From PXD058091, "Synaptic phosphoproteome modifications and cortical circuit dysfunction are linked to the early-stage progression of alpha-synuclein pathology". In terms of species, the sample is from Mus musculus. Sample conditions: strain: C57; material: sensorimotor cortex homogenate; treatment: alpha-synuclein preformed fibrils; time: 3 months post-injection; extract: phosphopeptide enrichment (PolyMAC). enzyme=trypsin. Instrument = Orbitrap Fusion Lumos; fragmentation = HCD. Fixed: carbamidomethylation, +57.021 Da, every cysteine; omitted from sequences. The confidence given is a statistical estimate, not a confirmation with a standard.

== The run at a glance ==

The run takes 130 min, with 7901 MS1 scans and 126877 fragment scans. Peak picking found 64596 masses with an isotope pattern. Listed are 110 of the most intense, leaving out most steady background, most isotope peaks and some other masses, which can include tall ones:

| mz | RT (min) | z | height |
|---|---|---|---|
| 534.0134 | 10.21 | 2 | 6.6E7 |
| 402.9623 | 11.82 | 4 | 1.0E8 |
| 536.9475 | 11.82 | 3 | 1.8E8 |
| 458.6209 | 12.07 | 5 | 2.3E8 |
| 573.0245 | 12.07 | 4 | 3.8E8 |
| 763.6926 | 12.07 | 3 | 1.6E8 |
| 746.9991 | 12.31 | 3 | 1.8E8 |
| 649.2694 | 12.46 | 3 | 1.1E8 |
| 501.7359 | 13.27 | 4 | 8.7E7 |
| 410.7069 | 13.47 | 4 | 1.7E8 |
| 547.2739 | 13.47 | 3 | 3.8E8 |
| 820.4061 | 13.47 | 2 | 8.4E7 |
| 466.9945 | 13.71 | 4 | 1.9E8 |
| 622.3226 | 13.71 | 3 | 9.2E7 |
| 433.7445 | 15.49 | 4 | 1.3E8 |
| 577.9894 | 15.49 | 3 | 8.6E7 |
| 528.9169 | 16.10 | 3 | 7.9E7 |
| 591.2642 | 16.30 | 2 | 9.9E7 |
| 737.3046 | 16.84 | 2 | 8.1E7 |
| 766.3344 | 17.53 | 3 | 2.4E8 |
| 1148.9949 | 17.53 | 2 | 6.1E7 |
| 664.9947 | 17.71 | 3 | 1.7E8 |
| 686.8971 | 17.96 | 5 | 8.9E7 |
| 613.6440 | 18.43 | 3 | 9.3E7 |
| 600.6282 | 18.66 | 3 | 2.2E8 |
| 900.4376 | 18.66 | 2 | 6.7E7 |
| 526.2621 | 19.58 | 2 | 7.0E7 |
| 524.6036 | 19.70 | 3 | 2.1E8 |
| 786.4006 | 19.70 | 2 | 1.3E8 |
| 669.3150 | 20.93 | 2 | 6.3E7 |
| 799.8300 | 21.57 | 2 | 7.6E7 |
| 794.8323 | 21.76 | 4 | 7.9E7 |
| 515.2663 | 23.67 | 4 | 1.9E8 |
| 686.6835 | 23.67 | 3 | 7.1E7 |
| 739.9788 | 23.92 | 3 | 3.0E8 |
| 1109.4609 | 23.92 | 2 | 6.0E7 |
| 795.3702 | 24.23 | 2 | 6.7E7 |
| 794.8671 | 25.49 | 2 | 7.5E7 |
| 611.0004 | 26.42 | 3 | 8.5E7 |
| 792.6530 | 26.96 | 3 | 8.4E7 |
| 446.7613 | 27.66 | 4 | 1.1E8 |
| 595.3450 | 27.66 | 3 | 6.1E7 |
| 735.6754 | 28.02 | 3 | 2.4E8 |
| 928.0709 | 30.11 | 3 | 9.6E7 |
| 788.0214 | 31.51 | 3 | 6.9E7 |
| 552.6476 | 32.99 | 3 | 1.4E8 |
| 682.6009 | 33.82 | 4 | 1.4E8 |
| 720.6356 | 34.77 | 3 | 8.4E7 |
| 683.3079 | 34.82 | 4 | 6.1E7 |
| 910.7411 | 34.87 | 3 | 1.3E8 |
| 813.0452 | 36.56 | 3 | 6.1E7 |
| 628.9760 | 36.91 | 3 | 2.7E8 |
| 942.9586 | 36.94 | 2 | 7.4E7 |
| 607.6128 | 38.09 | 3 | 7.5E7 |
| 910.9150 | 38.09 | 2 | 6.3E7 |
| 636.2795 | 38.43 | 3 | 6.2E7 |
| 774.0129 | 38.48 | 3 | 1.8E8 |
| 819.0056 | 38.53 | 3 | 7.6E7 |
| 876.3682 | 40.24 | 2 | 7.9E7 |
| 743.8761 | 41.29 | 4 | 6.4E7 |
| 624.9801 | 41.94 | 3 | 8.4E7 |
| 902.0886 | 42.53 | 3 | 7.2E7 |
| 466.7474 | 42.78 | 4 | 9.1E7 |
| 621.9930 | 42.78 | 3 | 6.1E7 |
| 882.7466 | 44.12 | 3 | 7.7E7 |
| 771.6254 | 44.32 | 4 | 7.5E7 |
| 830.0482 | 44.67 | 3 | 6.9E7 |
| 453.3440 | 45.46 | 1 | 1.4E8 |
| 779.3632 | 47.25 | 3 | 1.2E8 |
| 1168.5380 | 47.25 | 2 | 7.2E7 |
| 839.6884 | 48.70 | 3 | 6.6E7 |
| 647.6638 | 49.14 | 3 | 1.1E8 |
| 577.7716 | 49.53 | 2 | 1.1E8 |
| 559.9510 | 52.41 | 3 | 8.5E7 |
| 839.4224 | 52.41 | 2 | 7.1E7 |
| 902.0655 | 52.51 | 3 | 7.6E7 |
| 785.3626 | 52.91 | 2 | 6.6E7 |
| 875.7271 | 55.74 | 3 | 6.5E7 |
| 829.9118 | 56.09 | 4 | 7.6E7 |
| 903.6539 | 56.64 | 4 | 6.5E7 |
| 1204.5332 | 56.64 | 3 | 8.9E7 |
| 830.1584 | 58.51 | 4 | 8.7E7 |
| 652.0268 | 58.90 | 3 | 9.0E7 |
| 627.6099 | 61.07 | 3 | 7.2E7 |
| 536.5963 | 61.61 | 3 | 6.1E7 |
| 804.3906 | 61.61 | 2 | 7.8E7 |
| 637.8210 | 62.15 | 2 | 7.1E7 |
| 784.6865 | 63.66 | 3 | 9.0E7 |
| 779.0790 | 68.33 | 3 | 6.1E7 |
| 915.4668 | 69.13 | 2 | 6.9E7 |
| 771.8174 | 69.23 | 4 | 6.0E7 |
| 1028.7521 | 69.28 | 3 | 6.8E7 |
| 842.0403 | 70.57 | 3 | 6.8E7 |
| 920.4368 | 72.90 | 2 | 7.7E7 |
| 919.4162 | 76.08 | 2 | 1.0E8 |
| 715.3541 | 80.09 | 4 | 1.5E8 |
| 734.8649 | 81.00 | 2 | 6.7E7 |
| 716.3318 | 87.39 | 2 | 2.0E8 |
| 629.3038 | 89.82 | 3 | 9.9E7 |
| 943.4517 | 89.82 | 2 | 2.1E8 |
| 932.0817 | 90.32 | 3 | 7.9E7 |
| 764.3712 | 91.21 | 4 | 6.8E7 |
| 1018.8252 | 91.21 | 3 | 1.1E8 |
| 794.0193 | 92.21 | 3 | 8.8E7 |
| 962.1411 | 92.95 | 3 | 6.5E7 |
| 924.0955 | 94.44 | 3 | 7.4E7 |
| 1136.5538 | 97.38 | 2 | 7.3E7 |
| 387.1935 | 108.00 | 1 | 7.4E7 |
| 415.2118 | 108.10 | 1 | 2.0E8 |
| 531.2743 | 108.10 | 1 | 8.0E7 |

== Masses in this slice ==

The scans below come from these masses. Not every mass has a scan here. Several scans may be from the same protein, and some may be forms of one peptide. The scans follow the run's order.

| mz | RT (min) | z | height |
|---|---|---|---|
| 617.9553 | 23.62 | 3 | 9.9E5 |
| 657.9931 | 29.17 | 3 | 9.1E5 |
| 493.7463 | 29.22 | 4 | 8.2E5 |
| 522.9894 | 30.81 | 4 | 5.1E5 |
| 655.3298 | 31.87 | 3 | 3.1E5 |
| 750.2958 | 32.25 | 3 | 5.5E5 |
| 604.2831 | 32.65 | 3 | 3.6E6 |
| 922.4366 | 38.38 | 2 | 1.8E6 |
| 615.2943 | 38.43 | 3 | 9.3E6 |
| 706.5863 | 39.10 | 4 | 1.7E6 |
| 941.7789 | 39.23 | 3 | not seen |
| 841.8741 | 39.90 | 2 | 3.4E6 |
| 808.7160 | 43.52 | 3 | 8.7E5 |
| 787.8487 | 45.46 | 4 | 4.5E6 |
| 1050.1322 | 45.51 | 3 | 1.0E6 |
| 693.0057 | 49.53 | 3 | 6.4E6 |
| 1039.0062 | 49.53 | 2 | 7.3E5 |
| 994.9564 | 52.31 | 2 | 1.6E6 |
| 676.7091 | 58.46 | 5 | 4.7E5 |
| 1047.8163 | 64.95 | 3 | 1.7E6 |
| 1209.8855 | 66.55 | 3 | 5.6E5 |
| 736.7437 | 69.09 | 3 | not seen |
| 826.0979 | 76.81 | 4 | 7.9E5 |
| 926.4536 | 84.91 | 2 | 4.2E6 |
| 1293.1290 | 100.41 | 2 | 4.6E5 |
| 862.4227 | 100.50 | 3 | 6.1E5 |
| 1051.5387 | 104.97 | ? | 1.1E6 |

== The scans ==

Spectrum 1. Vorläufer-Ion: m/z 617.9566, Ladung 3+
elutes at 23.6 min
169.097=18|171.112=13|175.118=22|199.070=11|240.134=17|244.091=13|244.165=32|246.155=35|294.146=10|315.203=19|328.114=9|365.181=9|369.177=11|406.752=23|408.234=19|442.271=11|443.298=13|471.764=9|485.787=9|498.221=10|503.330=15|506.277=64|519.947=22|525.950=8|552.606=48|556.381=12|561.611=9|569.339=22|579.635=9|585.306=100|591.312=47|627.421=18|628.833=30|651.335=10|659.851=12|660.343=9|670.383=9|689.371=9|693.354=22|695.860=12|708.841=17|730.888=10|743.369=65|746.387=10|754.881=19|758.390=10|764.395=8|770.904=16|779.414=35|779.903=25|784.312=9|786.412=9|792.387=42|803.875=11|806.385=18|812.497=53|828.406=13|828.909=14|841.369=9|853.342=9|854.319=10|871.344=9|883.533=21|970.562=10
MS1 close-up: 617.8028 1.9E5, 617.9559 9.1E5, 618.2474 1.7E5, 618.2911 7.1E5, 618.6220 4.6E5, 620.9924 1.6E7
Plausible peptides: {"AVS[+79.9663]EEGNDSAGGAALKAPK": "99%"}
Protein: Phosphodiesterase (Pde4d, E9PVU7)
Interpreted peaks: 812.497 -> y9, 591.312 -> y13-H2O++, 792.387 -> y17-H3PO4++, 244.165 -> y2, 628.833 -> y14++, 406.752 -> y9++, 693.354 -> y15++, 883.533 -> y10, 315.203 -> y3, 627.421 -> y6, 169.097 -> internal-AP, 240.134 -> b3-H3PO4, 171.112 -> b2, 443.298 -> y4, 556.381 -> y5, 369.177 -> b4-H3PO4, 442.271 -> y10++, 498.221 -> b5-H3PO4, 970.562 -> y11, 784.312 -> b8-H3PO4, 485.787 -> y11++, 841.369 -> y17++, 871.344 -> b9-H3PO4

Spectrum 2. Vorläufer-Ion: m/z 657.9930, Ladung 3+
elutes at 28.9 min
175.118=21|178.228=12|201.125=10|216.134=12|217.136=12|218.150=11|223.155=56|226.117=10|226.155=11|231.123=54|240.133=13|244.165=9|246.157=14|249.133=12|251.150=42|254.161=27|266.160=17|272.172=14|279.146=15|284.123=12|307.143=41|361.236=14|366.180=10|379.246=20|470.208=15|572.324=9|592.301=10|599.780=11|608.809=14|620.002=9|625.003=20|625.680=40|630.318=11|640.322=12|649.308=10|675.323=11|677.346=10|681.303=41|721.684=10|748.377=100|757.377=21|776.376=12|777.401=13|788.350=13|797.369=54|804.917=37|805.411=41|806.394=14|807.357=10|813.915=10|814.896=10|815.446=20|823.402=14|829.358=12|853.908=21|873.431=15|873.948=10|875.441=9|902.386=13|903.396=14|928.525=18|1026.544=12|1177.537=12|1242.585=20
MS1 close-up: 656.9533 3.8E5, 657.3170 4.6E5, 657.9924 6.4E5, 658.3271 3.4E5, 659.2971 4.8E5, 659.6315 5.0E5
Plausible peptides: {"KHIPRPPQLGS[+79.9663]PNYCK": "90%"}
Protein: Voltage-gated potassium channel KCNC1 (Kcnc1, P15388)
Interpreted peaks: 748.377 -> y13-H3PO4++, 797.369 -> y13++, 681.303 -> y5, 307.143 -> y2, 804.917 -> y14-H3PO4++, 853.908 -> y14++, 1242.585 -> y11-H3PO4, 379.246 -> b3, 266.160 -> b2, 470.208 -> y3, 361.236 -> b3-H2O, 249.133 -> b2-NH3

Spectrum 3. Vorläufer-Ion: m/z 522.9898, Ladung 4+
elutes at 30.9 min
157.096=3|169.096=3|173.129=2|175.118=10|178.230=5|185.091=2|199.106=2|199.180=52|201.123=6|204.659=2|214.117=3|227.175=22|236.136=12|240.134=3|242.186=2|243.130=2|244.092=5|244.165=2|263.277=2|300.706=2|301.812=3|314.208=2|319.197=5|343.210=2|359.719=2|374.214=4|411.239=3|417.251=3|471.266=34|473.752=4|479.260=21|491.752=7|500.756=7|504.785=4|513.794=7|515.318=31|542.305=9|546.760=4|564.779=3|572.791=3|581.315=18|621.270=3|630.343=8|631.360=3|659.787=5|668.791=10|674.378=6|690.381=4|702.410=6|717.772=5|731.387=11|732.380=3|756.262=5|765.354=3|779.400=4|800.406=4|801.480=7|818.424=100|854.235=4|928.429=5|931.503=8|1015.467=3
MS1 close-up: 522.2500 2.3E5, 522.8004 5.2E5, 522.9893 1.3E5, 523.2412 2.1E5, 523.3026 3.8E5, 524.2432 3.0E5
Plausible peptides: {"RHSSLPTES[+79.9663]DEDIAPAQR": "70%", "RHSSLPT[+79.9663]ESDEDIAPAQR": "20%"}
Protein: AP-3 complex subunit delta-1 (Ap3d1, O54774)
Interpreted peaks, assuming the first: 471.266 -> y4, 581.315 -> b5, 236.136 -> y4++, 668.791 -> b12-H3PO4++, 175.118 -> y1, 542.305 -> y5, 717.772 -> b12++, 374.214 -> y3, 546.760 -> b10-H3PO4++, 240.134 -> internal-APA
Probably mixed in: LLSTDPVTAK (2+), giving 227.175 -> b2, 314.208 -> b3, 319.197 -> y3, 515.318 -> y5, 630.343 -> y6, 731.387 -> y7, 818.424 -> y8, 931.503 -> y9

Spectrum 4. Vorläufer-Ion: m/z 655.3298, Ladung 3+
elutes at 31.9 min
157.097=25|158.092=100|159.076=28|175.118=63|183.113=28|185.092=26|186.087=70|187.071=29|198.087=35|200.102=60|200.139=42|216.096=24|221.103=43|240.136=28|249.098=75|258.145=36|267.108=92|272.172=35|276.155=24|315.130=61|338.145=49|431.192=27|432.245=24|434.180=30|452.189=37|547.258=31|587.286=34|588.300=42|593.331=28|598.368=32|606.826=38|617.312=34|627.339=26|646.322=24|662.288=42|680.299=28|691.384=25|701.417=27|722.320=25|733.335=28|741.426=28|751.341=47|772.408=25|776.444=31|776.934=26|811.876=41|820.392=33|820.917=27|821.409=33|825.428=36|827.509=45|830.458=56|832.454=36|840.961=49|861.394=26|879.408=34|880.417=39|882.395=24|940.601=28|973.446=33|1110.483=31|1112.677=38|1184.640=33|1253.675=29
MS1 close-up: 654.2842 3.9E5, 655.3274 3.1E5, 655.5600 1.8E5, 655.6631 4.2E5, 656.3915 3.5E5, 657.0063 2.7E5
Plausible peptides: {"NAEAVKS[+79.9663]PEKEGVLGVEK": "99%"}
Protein: AP-3 complex subunit delta-1 (Ap3d1, O54774)
Interpreted peaks: 158.092 -> a2, 186.087 -> b2, 315.130 -> b3, 830.458 -> y8, 840.961 -> y16-H3PO4++, 258.145 -> y2-H2O, 825.428 -> y15++, 617.312 -> y17+++, 1184.640 -> y11, 776.444 -> y15-H3PO4++, 1253.675 -> y12-H3PO4, 701.417 -> y7, 627.339 -> y12-H3PO4++, 691.384 -> y13-H3PO4++, 432.245 -> y4, 276.155 -> y2

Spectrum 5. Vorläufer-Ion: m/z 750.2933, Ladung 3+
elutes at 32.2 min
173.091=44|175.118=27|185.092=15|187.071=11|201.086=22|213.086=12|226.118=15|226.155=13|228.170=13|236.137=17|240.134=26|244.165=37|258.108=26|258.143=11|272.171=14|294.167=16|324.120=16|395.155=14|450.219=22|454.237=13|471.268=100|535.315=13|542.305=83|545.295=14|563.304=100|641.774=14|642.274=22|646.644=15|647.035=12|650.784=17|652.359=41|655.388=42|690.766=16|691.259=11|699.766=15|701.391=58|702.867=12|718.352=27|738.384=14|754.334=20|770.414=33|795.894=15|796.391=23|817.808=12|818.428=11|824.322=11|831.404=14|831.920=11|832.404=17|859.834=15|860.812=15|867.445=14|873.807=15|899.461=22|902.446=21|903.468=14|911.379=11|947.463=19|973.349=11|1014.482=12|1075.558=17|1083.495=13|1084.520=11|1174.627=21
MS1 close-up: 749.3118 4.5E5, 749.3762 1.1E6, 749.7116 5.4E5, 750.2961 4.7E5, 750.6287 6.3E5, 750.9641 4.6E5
Plausible peptides: {"RHSS[+79.9663]LPT[+79.9663]ES[+79.9663]DEDIAPAQR": "55%", "RHS[+79.9663]SLPT[+79.9663]ES[+79.9663]DEDIAPAQR": "40%"}
Protein: AP-3 complex subunit delta-1 (Ap3d1, O54774)
Interpreted peaks, assuming the first: 471.268 -> y4, 563.304 -> b5-H3PO4, 542.305 -> y5, 655.388 -> y6, 770.414 -> y7, 175.118 -> y1, 240.134 -> internal-APA, 899.461 -> y8, 450.219 -> b4-H3PO4, 236.137 -> y4++, 294.167 -> b2, 1083.495 -> y10-H3PO4, 454.237 -> y4-NH3, 1014.482 -> y9

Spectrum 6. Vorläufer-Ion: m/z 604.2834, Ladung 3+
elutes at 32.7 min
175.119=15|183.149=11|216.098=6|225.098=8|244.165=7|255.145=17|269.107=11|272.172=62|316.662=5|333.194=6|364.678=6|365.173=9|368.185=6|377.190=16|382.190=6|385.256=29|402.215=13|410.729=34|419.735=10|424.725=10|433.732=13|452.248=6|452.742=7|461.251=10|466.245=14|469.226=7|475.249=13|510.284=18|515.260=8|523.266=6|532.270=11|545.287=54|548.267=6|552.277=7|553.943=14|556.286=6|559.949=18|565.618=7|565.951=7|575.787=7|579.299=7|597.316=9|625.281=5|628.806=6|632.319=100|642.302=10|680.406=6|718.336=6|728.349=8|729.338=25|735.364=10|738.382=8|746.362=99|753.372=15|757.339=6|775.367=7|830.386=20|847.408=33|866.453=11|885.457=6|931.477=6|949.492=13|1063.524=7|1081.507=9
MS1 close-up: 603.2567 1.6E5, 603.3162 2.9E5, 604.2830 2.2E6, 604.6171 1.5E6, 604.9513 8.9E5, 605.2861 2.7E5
Plausible peptides: {"KLMHSSS[+79.9663]LTNSCIPR": "60%", "KLMHSS[+79.9663]SLTNSCIPR": "35%"}
Protein: Phosphodiesterase (Pde4d, E9PVU7)
Interpreted peaks, assuming the first: 632.319 -> y5, 746.362 -> y6, 272.172 -> y2, 545.287 -> y4, 847.408 -> y7, 385.256 -> y3, 729.338 -> y6-NH3, 830.386 -> y7-NH3, 510.284 -> b4, 255.145 -> y2-NH3, 377.190 -> b7-H3PO4++, 753.372 -> b7-H3PO4, 175.119 -> y1, 433.732 -> b8-H3PO4++, 269.107 -> internal-MH, 866.453 -> b8-H3PO4, 597.316 -> b5, 365.173 -> y6-NH3++, 225.098 -> internal-HS, 515.260 -> y9-H3PO4++, 728.349 -> y6-H2O, 469.226 -> internal-LMHS, 382.190 -> internal-LMH, 364.678 -> y6-H2O++, 216.098 -> internal-TN, 316.662 -> y5++

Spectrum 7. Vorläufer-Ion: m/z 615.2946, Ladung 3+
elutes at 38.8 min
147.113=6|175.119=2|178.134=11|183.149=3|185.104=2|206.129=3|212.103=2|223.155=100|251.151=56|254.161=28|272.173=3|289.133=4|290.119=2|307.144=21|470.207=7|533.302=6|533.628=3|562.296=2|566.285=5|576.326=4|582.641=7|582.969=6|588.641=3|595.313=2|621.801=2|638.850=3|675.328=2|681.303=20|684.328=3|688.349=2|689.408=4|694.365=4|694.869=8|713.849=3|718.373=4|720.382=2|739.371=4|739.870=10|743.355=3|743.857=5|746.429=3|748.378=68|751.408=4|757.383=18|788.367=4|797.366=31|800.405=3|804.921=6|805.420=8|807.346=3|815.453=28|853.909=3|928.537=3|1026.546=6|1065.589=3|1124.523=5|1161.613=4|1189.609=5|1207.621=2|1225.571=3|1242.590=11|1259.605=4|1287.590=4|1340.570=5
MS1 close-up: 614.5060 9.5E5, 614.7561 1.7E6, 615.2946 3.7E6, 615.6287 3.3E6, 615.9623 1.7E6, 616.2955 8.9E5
Against scan 2, this peptide measures about 128.10 Da lighter. The peaks in common include scan 2's y2, y3, y5, y13++ and y14++. Moved by the same mass: that scan's b3 to 251.151 (b2 here).
Plausible peptides: {"HIPRPPQLGS[+79.9663]PNYCK": "99%"}
Protein: Voltage-gated potassium channel KCNC1 (Kcnc1, P15388)
Interpreted peaks: 223.155 -> a2, 748.378 -> y13-H3PO4++, 251.151 -> b2, 797.366 -> y13++, 254.161 -> internal-PR, 307.144 -> y2, 681.303 -> y5, 805.420 -> y14-H3PO4++ iso1, 470.207 -> y3, 582.641 -> precursor-H3PO4+++, 533.302 -> b10-H3PO4++, 804.921 -> y14-H3PO4++, 147.113 -> y1, 1340.570 -> y11, 788.367 -> y13-H2O++, 689.408 -> internal-PRPPQL, 576.326 -> internal-PRPPQ, 289.133 -> y2-H2O, 638.850 -> b12-H3PO4++, 807.346 -> y7-H3PO4, 853.909 -> y14++, 1065.589 -> b10-H3PO4, 720.382 -> b13-H3PO4++, 290.119 -> y2-NH3, 212.103 -> internal-PN

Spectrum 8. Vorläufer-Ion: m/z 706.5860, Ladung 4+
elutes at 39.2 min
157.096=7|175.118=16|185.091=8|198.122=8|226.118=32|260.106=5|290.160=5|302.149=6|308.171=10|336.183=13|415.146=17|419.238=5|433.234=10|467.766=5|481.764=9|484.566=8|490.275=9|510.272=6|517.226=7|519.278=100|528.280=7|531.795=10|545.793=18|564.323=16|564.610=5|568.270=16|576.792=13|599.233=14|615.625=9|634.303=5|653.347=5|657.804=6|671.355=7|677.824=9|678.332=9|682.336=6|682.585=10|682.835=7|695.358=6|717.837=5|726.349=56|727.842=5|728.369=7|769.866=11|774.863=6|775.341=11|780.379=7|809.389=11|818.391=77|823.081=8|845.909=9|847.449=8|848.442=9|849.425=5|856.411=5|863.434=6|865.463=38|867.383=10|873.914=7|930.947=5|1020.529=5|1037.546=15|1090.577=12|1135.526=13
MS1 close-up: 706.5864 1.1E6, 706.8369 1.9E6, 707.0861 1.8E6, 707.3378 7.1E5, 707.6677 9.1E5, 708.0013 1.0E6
Plausible peptides: {"GLHKQPGFPQPSPSDDPSLS[+79.9663]PRQDR": "90%", "GLHKQPGFPQPSPSDDPS[+79.9663]LSPRQDR": "10%"}
Protein: Protein phosphatase 1 regulatory subunit 14A (Ppp1r14a, Q91VC7)
Interpreted peaks, assuming the first: 519.278 -> y9-H3PO4++, 818.391 -> y15-H3PO4++, 726.349 -> y13-H3PO4++, 865.463 -> b8, 226.118 -> internal-QP, 545.793 -> b10++, 415.146 -> internal-PSDD, 175.118 -> y1, 568.270 -> y9++, 564.323 -> b5, 1037.546 -> y9-H3PO4, 599.233 -> internal-PSPSDD, 576.792 -> y10-H3PO4++, 336.183 -> y5++, 1135.526 -> y9, 1090.577 -> b10, 769.866 -> y14-H3PO4++, 775.341 -> y13++, 308.171 -> b3, 433.234 -> b8++, 867.383 -> y15++, 678.332 -> y12-H3PO4++ iso1, 677.824 -> y12-H3PO4++, 848.442 -> b8-NH3, 481.764 -> b9++, 185.091 -> internal-PS, 847.449 -> b8-H2O, 198.122 -> internal-QP-CO, 517.226 -> y13+++, 157.096 -> internal-PS-CO, 671.355 -> y5, 302.149 -> internal-PGF, 290.160 -> b3-H2O, 930.947 -> y17-H3PO4++, 634.303 -> y11-H3PO4++, 419.238 -> b4-NH3, 653.347 -> y5-H2O

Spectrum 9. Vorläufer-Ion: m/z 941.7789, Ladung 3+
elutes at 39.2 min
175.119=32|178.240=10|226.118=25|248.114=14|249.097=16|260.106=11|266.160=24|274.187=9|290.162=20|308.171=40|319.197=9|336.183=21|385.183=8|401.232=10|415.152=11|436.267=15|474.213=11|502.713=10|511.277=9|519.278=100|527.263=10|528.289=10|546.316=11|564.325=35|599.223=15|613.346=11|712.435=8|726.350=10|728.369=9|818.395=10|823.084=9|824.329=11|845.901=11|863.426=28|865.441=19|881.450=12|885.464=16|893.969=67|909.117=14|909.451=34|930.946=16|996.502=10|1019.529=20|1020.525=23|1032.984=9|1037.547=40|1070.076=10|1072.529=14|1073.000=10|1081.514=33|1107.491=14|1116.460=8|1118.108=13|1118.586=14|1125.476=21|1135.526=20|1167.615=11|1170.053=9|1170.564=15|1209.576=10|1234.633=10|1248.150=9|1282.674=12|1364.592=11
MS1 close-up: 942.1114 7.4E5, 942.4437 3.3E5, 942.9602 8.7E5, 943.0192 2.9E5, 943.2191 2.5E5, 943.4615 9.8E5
Same neutral mass as scan 8, at another charge and at about the same time. Shared peaks include that scan's b3, b5, y1, y5++ and y9.
Plausible peptides: {"GLHKQPGFPQPSPSDDPSLS[+79.9663]PRQDR": "80%", "GLHKQPGFPQPSPSDDPS[+79.9663]LSPRQDR": "10%"}
Protein: Protein phosphatase 1 regulatory subunit 14A (Ppp1r14a, Q91VC7)
Interpreted peaks, assuming the first: 519.278 -> y9-H3PO4++, 1037.547 -> y9-H3PO4, 308.171 -> b3, 564.325 -> b5, 909.451 -> precursor-H3PO4+++ iso1, 1081.514 -> y20-H3PO4++, 175.119 -> y1, 336.183 -> y5++, 1135.526 -> y9, 290.162 -> b3-H2O, 930.946 -> y17-H3PO4++, 436.267 -> b4, 909.117 -> precursor-H3PO4+++, 546.316 -> b5-H2O, 818.395 -> y15-H3PO4++, 527.263 -> internal-PGFPQ, 726.350 -> y13-H3PO4++, 1032.984 -> y19-H3PO4++

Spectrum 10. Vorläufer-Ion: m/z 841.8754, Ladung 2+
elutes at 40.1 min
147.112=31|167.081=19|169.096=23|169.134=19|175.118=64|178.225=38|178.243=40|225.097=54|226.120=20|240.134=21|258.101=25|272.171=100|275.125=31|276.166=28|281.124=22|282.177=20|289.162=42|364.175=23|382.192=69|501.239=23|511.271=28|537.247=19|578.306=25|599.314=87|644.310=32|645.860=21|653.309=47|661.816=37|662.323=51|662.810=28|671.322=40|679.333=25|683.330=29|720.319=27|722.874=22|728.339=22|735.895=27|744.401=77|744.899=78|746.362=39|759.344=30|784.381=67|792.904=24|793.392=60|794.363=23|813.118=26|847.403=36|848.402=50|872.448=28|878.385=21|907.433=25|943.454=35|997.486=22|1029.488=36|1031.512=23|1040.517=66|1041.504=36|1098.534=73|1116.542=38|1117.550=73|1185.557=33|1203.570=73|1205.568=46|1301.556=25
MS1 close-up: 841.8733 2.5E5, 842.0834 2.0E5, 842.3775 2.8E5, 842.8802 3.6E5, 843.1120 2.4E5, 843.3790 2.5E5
Plausible peptides: {"LMHSSS[+79.9663]LTNSCIPR": "55%", "LMHSS[+79.9663]SLTNSCIPR": "30%"}
Protein: Phosphodiesterase (Pde4d, E9PVU7)
Interpreted peaks, assuming the first: 272.171 -> y2, 1203.570 -> y11-H3PO4, 382.192 -> b3, 175.118 -> y1, 746.362 -> y6, 1116.542 -> y10-H3PO4, 847.403 -> y7, 943.454 -> y8-NH3, 1301.556 -> y11, 364.175 -> b3-H2O, 728.339 -> y6-H2O

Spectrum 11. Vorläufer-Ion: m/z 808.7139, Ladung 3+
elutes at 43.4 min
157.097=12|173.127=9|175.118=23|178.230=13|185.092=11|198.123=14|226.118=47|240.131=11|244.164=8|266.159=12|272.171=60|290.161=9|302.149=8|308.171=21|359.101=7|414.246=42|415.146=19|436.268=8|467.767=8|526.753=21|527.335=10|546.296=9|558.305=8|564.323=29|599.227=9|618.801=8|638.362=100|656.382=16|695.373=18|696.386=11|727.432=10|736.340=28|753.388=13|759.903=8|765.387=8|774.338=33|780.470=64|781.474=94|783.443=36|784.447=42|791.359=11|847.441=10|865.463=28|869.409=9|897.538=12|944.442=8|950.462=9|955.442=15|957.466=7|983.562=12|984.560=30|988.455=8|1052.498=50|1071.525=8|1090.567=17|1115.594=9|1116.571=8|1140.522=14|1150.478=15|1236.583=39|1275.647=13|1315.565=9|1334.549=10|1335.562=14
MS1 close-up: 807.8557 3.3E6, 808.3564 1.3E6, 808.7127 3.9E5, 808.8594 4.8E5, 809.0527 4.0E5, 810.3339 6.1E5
Compared with scan 8, this peptide measures about 399.20 Da lighter. Shared peaks include scan 8's b3, b5, b8, b10 and y1. Moved by the same mass: scan 8's y9 to 736.340 (y6 here).
Plausible peptides: {"GLHKQPGFPQPSPSDDPSLS[+79.9663]PR": "85%", "GLHKQPGFPQPSPSDDPS[+79.9663]LSPR": "15%"}
Protein: Protein phosphatase 1 regulatory subunit 14A (Ppp1r14a, Q91VC7)
Interpreted peaks, assuming the first: 638.362 -> y6-H3PO4, 272.171 -> y2, 1052.498 -> y10-H3PO4, 1236.583 -> y12-H3PO4, 564.323 -> b5, 865.463 -> b8, 736.340 -> y6, 175.118 -> y1, 526.753 -> y10-H3PO4++, 308.171 -> b3, 415.146 -> internal-PSDD, 1090.567 -> b10, 1150.478 -> y10, 955.442 -> y9-H3PO4, 1335.562 -> y12 iso1, 753.388 -> y7-H3PO4, 847.441 -> b8-H2O, 1334.549 -> y12, 599.227 -> internal-PSPSDD, 290.161 -> b3-H2O, 302.149 -> internal-PGF, 436.268 -> b4, 618.801 -> y12-H3PO4++

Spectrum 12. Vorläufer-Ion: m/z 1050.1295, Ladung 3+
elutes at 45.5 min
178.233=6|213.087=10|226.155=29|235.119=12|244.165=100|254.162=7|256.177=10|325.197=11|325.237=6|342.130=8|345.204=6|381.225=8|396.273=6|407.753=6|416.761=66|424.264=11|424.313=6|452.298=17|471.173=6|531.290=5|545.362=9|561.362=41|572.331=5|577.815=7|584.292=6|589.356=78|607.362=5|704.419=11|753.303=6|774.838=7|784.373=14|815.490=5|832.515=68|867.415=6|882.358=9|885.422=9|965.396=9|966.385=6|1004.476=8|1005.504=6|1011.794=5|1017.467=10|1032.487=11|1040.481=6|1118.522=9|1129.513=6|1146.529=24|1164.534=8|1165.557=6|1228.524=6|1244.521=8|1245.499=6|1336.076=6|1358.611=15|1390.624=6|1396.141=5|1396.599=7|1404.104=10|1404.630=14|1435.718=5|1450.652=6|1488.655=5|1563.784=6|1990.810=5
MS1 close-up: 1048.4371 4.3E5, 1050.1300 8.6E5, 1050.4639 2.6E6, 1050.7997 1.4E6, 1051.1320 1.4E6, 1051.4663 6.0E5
Plausible peptides: {"RVS[+79.9663]VCAETFNPDEEEEDNDPRVVHPK": "99%"}
Protein: cAMP-dependent protein kinase type II-alpha regulatory subunit (Prkar2a, P12367)
Interpreted peaks: 244.165 -> y2, 589.356 -> internal-PRVVH, 832.515 -> y7, 416.761 -> y7++, 226.155 -> y2-H2O, 1146.529 -> b10-H3PO4, 452.298 -> internal-PRVV, 1358.611 -> b12-H3PO4, 784.373 -> b7-H3PO4, 235.119 -> internal-HP, 424.264 -> b4-H3PO4, 325.197 -> b3-H3PO4, 1032.487 -> b9-H3PO4, 213.087 -> internal-PD, 1404.104 -> b24-H3PO4++, 1017.467 -> precursor-H3PO4+++, 256.177 -> b2, 885.422 -> b8-H3PO4, 965.396 -> b8-H2O, 882.358 -> b7, 1244.521 -> b10, 381.225 -> y3, 342.130 -> internal-PDE, 254.162 -> internal-PR, 966.385 -> b8-NH3, 471.173 -> internal-PDEE, 584.292 -> b5-H3PO4, 753.303 -> b6, 815.490 -> y7-NH3, 531.290 -> y9++

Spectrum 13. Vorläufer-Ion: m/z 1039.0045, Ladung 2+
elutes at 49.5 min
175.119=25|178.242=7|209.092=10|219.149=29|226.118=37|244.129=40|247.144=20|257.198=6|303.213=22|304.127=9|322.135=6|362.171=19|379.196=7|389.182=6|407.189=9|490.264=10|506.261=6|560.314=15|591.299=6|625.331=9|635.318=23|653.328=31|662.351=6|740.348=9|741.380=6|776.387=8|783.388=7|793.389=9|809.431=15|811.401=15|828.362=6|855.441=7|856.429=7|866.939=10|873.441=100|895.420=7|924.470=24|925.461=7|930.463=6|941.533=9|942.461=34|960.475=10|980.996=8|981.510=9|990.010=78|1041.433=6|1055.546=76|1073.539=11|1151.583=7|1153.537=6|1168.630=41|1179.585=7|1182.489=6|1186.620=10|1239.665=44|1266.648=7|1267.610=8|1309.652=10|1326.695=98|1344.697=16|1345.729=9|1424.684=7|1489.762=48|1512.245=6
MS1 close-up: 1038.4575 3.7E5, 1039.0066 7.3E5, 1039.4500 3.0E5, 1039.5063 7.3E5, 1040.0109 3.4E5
Plausible peptides: {"FVDKYSALLS[+79.9663]PSEQEKR": "99%"}
Protein: Arf-GAP with coiled-coil, ANK repeat and PH domain-containing protein 2 (Acap2, Q6ZQK5)
Interpreted peaks: 873.441 -> y7, 1326.695 -> y12-H3PO4, 990.010 -> precursor-H3PO4++, 1055.546 -> y9-H3PO4, 1489.762 -> y13-H3PO4, 1239.665 -> y11-H3PO4, 1168.630 -> y10-H3PO4, 244.129 -> internal-DK, 942.461 -> y8-H3PO4, 653.328 -> b5, 219.149 -> a2, 175.119 -> y1, 635.318 -> b5-H2O, 303.213 -> y2, 247.144 -> b2, 362.171 -> b3, 809.431 -> y14-H3PO4++, 560.314 -> y4, 811.401 -> b7, 490.264 -> b4, 866.939 -> y15-H3PO4++, 625.331 -> a5, 793.389 -> b7-H2O, 407.189 -> internal-DKY, 776.387 -> y6, 379.196 -> internal-KYS, 1424.684 -> y12, 506.261 -> internal-VDKY

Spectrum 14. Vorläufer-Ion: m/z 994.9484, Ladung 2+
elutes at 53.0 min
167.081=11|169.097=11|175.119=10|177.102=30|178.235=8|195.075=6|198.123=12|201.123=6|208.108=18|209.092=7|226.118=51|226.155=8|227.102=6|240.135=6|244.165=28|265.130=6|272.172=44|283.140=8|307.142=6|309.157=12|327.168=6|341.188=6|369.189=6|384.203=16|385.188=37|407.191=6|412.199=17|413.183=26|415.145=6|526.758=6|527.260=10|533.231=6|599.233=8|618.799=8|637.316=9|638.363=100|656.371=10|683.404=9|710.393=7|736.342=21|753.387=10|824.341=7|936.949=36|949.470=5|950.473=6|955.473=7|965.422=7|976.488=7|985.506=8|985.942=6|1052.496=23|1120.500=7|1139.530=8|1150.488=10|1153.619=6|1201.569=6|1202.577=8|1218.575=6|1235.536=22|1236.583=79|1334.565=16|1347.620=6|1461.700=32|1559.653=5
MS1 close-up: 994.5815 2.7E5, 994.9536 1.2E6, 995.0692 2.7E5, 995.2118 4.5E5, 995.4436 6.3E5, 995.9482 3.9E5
Compared with scan 11, this peptide measures about 435.24 Da lighter. Recurring here: that scan's y1, y2, y6, y10 and y12.
Plausible peptides: {"QPGFPQPSPSDDPSLS[+79.9663]PR": "85%"}
Protein: Protein phosphatase 1 regulatory subunit 14A (Ppp1r14a, Q91VC7)
Interpreted peaks: 638.363 -> y6-H3PO4, 1236.583 -> y12-H3PO4, 226.118 -> b2, 272.172 -> y2, 1461.700 -> y14-H3PO4, 413.183 -> b4-NH3, 1052.496 -> y10-H3PO4, 1235.536 -> b12-H2O, 736.342 -> y6, 208.108 -> b2-H2O, 412.199 -> b4-H2O, 1334.565 -> y12, 198.123 -> a2, 753.387 -> y7-H3PO4, 1150.488 -> y10, 527.260 -> b5, 175.119 -> y1, 637.316 -> b6-H2O, 618.799 -> y12-H3PO4++, 599.233 -> internal-PSPSDD, 283.140 -> b3, 1139.530 -> y11-H3PO4, 209.092 -> b2-NH3, 1120.500 -> b11-H2O, 265.130 -> b3-H2O, 985.942 -> precursor-H2O++, 526.758 -> y10-H3PO4++, 415.145 -> internal-PSDD, 201.123 -> internal-SL, 341.188 -> y3-H3PO4

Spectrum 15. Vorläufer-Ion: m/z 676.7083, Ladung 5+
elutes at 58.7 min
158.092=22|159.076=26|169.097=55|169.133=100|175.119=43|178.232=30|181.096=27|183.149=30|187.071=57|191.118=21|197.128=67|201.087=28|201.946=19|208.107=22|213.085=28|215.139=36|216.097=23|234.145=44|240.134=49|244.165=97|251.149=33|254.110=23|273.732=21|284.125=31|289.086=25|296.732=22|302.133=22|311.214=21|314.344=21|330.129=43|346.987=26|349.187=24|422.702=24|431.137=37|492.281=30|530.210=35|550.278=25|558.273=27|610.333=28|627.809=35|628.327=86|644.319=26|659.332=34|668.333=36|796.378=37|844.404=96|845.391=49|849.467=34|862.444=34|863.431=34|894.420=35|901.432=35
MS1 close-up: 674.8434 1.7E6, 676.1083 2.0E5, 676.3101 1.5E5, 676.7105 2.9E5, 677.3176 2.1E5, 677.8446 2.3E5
Plausible peptides: no reliable match

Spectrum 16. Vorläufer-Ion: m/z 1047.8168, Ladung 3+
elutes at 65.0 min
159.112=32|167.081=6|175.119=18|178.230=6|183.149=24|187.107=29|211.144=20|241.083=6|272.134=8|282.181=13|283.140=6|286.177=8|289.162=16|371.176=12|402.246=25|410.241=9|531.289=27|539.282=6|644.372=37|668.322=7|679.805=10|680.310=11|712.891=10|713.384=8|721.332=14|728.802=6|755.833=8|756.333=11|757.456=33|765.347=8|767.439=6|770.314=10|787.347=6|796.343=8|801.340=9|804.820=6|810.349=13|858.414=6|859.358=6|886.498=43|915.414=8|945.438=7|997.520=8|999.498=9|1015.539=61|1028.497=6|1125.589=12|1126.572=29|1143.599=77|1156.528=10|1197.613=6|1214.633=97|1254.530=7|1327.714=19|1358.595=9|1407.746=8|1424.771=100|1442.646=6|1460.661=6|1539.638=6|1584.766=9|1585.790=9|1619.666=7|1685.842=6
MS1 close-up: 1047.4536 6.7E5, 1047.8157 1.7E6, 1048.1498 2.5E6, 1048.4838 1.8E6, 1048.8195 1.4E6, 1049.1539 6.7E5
Plausible peptides: {"SVVNS[+79.9663]PHHSTQSDTCPLAQEEILEINR": "45%", "SVVNSPHHS[+79.9663]TQSDTCPLAQEEILEINR": "20%", "SVVNSPHHST[+79.9663]QSDTCPLAQEEILEINR": "20%", "SVVNSPHHSTQS[+79.9663]DTCPLAQEEILEINR": "10%"}
Protein: Voltage-gated potassium channel KCNC1 (Kcnc1, P15388)
Interpreted peaks, assuming the first: 1424.771 -> y12, 1214.633 -> y10, 1143.599 -> y9, 1015.539 -> y8, 886.498 -> y7, 644.372 -> y5, 757.456 -> y6, 159.112 -> a2, 187.107 -> b2, 1126.572 -> y9-NH3, 531.289 -> y4, 402.246 -> y3, 183.149 -> internal-PL-CO, 211.144 -> internal-PL, 1327.714 -> y11, 175.119 -> y1, 289.162 -> y2, 810.349 -> b15-H3PO4++, 282.181 -> internal-PLA, 1125.589 -> y9-H2O, 371.176 -> internal-CPL, 680.310 -> b13-H3PO4++ iso1, 679.805 -> b13-H3PO4++, 770.314 -> b14-H2O++, 712.891 -> y12++, 410.241 -> internal-PLAQ, 1358.595 -> b13-H3PO4, 286.177 -> b3, 272.134 -> y2-NH3, 1407.746 -> y12-NH3, 915.414 -> b17-H3PO4++, 1254.530 -> b11, 668.322 -> internal-PLAQEE, 539.282 -> internal-PLAQE, 1028.497 -> b10-H3PO4, 1685.842 -> y14, 1197.613 -> y10-NH3, 728.802 -> b13++

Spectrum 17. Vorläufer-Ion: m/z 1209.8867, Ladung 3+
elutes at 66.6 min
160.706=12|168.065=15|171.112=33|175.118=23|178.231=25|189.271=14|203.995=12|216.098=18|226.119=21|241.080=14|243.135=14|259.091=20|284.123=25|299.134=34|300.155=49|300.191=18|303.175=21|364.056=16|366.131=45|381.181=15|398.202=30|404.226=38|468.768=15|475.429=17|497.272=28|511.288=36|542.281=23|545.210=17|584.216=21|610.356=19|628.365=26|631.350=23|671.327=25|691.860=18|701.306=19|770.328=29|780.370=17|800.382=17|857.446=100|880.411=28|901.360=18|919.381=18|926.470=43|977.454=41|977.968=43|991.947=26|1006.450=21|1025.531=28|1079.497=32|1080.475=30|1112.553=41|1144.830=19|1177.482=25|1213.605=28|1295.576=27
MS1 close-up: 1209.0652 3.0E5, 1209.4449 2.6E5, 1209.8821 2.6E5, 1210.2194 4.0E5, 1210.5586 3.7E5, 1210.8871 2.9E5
Plausible peptides: {"VLSQTVPSSGTNGVSMPADCTGPATSVS[+79.9663]PENLTQR picked at isotope +2": "90%"}
Protein: Ran-binding protein 3 (Ranbp3, Q9CT10)
Interpreted peaks: 857.446 -> y7, 926.470 -> y8-H3PO4, 404.226 -> y3, 511.288 -> b5-H2O, 1213.605 -> y11-H3PO4, 1025.531 -> y9-H3PO4, 628.365 -> b6, 284.123 -> internal-PAD, 175.118 -> y1, 631.350 -> y5, 226.119 -> internal-GPA, 303.175 -> y2, 610.356 -> b6-H2O, 300.191 -> b3

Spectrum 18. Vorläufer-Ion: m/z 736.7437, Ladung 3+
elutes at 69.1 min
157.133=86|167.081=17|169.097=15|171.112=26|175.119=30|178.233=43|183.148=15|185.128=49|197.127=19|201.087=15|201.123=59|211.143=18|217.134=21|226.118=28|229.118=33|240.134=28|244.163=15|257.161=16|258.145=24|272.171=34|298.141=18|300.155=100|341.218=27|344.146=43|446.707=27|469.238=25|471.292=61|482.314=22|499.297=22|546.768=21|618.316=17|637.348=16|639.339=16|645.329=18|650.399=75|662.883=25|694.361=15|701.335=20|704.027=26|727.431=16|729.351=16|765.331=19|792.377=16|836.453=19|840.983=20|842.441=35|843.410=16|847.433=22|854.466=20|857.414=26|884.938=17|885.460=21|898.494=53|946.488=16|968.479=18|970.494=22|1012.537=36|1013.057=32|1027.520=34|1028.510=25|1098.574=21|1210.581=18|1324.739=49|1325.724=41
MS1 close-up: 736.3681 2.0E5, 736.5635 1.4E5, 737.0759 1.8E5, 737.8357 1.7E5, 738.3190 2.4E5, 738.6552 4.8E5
Plausible peptides: {"ALDIDLDKPLADSEKLPVQK": "90%"}
Protein: AP-3 complex subunit delta-1 (Ap3d1, O54774)
Interpreted peaks: 300.155 -> b3, 157.133 -> a2, 471.292 -> y4, 898.494 -> y16++, 1324.739 -> y12, 185.128 -> b2, 344.146 -> internal-DID, 1012.537 -> y18++, 662.883 -> y12++, 258.145 -> y2-NH3, 840.983 -> y15++, 257.161 -> y2-H2O

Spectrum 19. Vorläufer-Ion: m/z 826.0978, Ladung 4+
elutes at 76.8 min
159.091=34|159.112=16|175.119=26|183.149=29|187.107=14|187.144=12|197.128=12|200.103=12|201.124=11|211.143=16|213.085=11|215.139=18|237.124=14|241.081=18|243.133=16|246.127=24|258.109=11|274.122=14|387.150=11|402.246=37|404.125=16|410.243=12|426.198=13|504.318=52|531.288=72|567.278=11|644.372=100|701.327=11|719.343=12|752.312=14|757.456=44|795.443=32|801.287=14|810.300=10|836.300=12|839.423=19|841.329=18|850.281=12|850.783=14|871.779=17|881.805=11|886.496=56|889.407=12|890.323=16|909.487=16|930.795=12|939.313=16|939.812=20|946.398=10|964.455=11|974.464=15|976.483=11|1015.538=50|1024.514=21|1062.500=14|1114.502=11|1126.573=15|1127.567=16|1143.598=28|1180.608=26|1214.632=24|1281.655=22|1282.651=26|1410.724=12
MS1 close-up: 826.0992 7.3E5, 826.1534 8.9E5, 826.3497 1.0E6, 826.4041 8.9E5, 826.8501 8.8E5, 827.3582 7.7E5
Plausible peptides: {"SVVNS[+79.9663]PHHS[+79.9663]TQS[+79.9663]DTCPLAQEEILEINR": "25%", "SVVNS[+79.9663]PHHS[+79.9663]T[+79.9663]QSDTCPLAQEEILEINR": "15%", "SVVNS[+79.9663]PHHST[+79.9663]QS[+79.9663]DTCPLAQEEILEINR": "15%", "SVVNS[+79.9663]PHHSTQS[+79.9663]DT[+79.9663]CPLAQEEILEINR": "5%"}
Protein: Voltage-gated potassium channel KCNC1 (Kcnc1, P15388), if the peptide is right
Interpreted peaks, assuming the first: 644.372 -> y5, 531.288 -> y4, 886.496 -> y7, 1015.538 -> y8, 757.456 -> y6, 402.246 -> y3, 183.149 -> internal-PL-CO, 1143.598 -> y9, 175.119 -> y1, 1214.632 -> y10, 215.139 -> internal-EI-CO, 211.143 -> internal-PL, 243.133 -> internal-EI, 159.112 -> a2, 1126.573 -> y9-NH3, 850.783 -> b14-H2O++ iso1, 187.107 -> b2, 930.795 -> b15-NH3++, 200.103 -> internal-AQ, 850.281 -> b14-H2O++, 258.109 -> internal-QE, 387.150 -> internal-QEE, 810.300 -> b14-H3PO4++

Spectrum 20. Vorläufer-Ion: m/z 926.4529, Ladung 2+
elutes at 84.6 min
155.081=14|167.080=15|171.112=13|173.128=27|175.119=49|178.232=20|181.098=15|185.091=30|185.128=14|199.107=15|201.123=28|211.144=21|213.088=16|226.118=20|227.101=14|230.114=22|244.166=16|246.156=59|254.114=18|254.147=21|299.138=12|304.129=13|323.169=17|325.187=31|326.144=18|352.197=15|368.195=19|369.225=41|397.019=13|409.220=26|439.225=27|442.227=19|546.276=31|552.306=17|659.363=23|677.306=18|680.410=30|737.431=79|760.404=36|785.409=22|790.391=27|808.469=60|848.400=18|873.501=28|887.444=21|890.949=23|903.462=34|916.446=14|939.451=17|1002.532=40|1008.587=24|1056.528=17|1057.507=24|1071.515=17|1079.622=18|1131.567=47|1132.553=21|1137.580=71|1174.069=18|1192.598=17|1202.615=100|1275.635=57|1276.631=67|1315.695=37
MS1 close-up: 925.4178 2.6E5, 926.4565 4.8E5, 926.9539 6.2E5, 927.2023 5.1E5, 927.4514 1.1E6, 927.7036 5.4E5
Plausible peptides: {"ALNS[+79.9663]ALAEEITLHYAR": "99%"}
Protein: Protein phosphatase 1 regulatory subunit 3F (Ppp1r3f, Q9JIG4)
Interpreted peaks: 1202.615 -> y10, 246.156 -> y2, 175.119 -> y1, 1131.567 -> y9, 1002.532 -> y8, 1315.695 -> y11, 760.404 -> y6, 546.276 -> y4, 873.501 -> y7, 439.225 -> b5-H3PO4, 409.220 -> y3, 659.363 -> y5, 890.949 -> y15++, 785.409 -> y14-H3PO4++, 368.195 -> b4-H3PO4, 552.306 -> b6-H3PO4, 352.197 -> internal-TLH, 185.128 -> b2

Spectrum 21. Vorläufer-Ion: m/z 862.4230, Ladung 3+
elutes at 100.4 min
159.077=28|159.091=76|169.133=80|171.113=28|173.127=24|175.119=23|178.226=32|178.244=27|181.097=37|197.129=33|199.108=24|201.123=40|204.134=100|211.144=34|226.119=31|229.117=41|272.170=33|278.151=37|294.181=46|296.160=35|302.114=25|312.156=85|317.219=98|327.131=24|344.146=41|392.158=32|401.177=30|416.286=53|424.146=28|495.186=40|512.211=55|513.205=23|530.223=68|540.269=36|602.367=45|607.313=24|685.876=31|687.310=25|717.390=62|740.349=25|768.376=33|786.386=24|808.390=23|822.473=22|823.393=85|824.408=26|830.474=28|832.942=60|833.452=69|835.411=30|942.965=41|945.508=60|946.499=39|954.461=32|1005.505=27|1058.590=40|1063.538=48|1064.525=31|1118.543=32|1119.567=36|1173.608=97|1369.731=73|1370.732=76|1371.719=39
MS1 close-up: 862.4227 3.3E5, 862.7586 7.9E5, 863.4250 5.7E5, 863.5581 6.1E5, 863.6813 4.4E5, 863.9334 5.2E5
Plausible peptides: {"TGQGDAPLT[+79.9663]PPTPVDLDLDWVLGK": "85%", "TGQGDAPLTPPT[+79.9663]PVDLDLDWVLGK": "10%"}
Protein: Phosphoribosylformylglycinamidine synthase (Pfas, Q5SUR0)
Interpreted peaks, assuming the first: 204.134 -> y2, 317.219 -> y3, 1173.608 -> y10, 823.393 -> b9-H3PO4, 312.156 -> internal-PVD, 169.133 -> internal-PV-CO, 1370.732 -> y12 iso1, 159.091 -> imm W, 1369.731 -> y12, 530.223 -> b6, 717.390 -> y6, 832.942 -> y15++, 945.508 -> y8, 512.211 -> b6-H2O, 416.286 -> y4, 602.367 -> y5, 229.117 -> internal-DL, 344.146 -> internal-DLD, 201.123 -> internal-DL-CO, 1058.590 -> y9, 278.151 -> internal-PPT-H2O, 181.097 -> internal-PT-H2O, 540.269 -> internal-PVDLD, 296.160 -> internal-PPT, 211.144 -> internal-PL, 197.129 -> internal-PV, 392.158 -> internal-PLT[+79.9663], 1118.543 -> b12-H3PO4, 159.077 -> b2, 171.113 -> internal-LG, 830.474 -> y7, 687.310 -> internal-PLT[+79.9663]PPT, 740.349 -> b8, 302.114 -> internal-DW, 199.108 -> internal-PT, 327.131 -> b4-NH3

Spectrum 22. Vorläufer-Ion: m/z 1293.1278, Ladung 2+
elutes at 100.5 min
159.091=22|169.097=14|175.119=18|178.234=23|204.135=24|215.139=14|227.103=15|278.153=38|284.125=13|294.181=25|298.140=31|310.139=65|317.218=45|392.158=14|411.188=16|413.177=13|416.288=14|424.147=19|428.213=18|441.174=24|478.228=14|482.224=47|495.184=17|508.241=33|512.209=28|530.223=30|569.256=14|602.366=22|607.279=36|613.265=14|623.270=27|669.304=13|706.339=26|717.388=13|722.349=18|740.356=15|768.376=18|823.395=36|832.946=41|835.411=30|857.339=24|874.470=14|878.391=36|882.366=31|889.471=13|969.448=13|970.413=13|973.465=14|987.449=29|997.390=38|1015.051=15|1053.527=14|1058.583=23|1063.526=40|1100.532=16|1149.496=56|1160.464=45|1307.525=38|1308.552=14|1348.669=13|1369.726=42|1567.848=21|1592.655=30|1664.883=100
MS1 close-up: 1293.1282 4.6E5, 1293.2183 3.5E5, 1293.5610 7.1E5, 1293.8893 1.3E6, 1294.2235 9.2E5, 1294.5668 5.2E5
Same neutral mass as scan 21, in a different charge state and at about the same time. The peaks in common include scan 21's y2, y3, y4, y5, y6, y9, y12 and y15++.
Plausible peptides: {"TGQGDAPLT[+79.9663]PPTPVDLDLDWVLGK": "98%"}
Protein: Phosphoribosylformylglycinamidine synthase (Pfas, Q5SUR0)
Interpreted peaks: 1664.883 -> y15, 317.218 -> y3, 1369.726 -> y12, 832.946 -> y15++, 823.395 -> b9-H3PO4, 530.223 -> b6, 512.209 -> b6-H2O, 204.135 -> y2, 441.174 -> b5-H2O, 1058.583 -> y9, 159.091 -> imm W, 602.366 -> y5, 1567.848 -> y14, 722.349 -> b8-H2O, 1015.051 -> y19-H3PO4++, 740.356 -> b8, 416.288 -> y4, 392.158 -> internal-PLT[+79.9663], 874.470 -> y16-H3PO4++, 717.388 -> y6, 284.125 -> internal-DAP

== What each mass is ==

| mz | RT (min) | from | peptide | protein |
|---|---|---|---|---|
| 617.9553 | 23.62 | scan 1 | AVS[+79.9663]EEGNDSAGGAALKAPK | Pde4d |
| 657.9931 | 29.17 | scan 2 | KHIPRPPQLGS[+79.9663]PNYCK | Kcnc1 |
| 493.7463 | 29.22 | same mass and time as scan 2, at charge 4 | KHIPRPPQLGS[+79.9663]PNYCK | Kcnc1 |
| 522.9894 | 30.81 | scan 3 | RHSSLPTES[+79.9663]DEDIAPAQR (site uncertain) | Ap3d1 |
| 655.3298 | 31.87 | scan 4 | NAEAVKS[+79.9663]PEKEGVLGVEK | Ap3d1 |
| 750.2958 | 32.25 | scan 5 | RHSS[+79.9663]LPT[+79.9663]ES[+79.9663]DEDIAPAQR (site uncertain) | Ap3d1 |
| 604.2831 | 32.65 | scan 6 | KLMHSSS[+79.9663]LTNSCIPR (site uncertain) | Pde4d |
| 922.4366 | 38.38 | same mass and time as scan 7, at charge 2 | HIPRPPQLGS[+79.9663]PNYCK | Kcnc1 |
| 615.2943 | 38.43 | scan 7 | HIPRPPQLGS[+79.9663]PNYCK | Kcnc1 |
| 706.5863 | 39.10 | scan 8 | GLHKQPGFPQPSPSDDPSLS[+79.9663]PRQDR (site uncertain) | Ppp1r14a |
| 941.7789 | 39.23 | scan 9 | GLHKQPGFPQPSPSDDPSLS[+79.9663]PRQDR (site uncertain) | Ppp1r14a |
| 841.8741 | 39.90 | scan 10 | LMHSSS[+79.9663]LTNSCIPR (site uncertain) | Pde4d |
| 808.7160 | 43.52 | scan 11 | GLHKQPGFPQPSPSDDPSLS[+79.9663]PR (site uncertain) | Ppp1r14a |
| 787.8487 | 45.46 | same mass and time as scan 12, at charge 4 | RVS[+79.9663]VCAETFNPDEEEEDNDPRVVHPK | Prkar2a |
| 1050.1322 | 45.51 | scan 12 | RVS[+79.9663]VCAETFNPDEEEEDNDPRVVHPK | Prkar2a |
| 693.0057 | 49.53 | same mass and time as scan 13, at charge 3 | FVDKYSALLS[+79.9663]PSEQEKR | Acap2 |
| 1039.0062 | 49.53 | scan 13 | FVDKYSALLS[+79.9663]PSEQEKR | Acap2 |
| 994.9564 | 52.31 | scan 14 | QPGFPQPSPSDDPSLS[+79.9663]PR | Ppp1r14a |
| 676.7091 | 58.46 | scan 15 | unassigned | - |
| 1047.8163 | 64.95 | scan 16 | SVVNS[+79.9663]PHHSTQSDTCPLAQEEILEINR (site uncertain) | Kcnc1 |
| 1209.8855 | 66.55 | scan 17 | VLSQTVPSSGTNGVSMPADCTGPATSVS[+79.9663]PENLTQR picked at isotope +2 | Ranbp3 |
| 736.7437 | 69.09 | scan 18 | ALDIDLDKPLADSEKLPVQK | Ap3d1 |
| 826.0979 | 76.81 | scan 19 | SVVNS[+79.9663]PHHS[+79.9663]TQS[+79.9663]DTCPLAQEEILEINR (only a guess) | Kcnc1, if the peptide is right |
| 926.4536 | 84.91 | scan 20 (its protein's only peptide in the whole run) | ALNS[+79.9663]ALAEEITLHYAR | Ppp1r3f (rests on one peptide) |
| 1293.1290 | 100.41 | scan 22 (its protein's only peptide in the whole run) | TGQGDAPLT[+79.9663]PPTPVDLDLDWVLGK | Pfas (rests on one peptide) |
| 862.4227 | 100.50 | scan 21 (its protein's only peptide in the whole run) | TGQGDAPLT[+79.9663]PPTPVDLDLDWVLGK (site uncertain) | Pfas (rests on one peptide) |
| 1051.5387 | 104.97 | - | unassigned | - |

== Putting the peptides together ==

- Scans 1, 6 and 10: 3 peptides of Phosphodiesterase (Pde4d, E9PVU7). These scans cover residues 12-30 and 364-378 of its 803 residues.
- Scans 2, 7 and 16: 3 peptides of Voltage-gated potassium channel KCNC1 (Kcnc1, P15388). These scans cover residues 458-500 of its 511 residues. Scan 19 may belong here too.
- Scans 3, 4, 5 and 18: 3 peptides of AP-3 complex subunit delta-1 (Ap3d1, O54774). These scans cover residues 752-769, 797-816 and 819-836 of its 1199 residues.
- Scans 8, 9, 11 and 14: 3 peptides of Protein phosphatase 1 regulatory subunit 14A (Ppp1r14a, Q91VC7). These scans cover residues 117-141 of its 147 residues.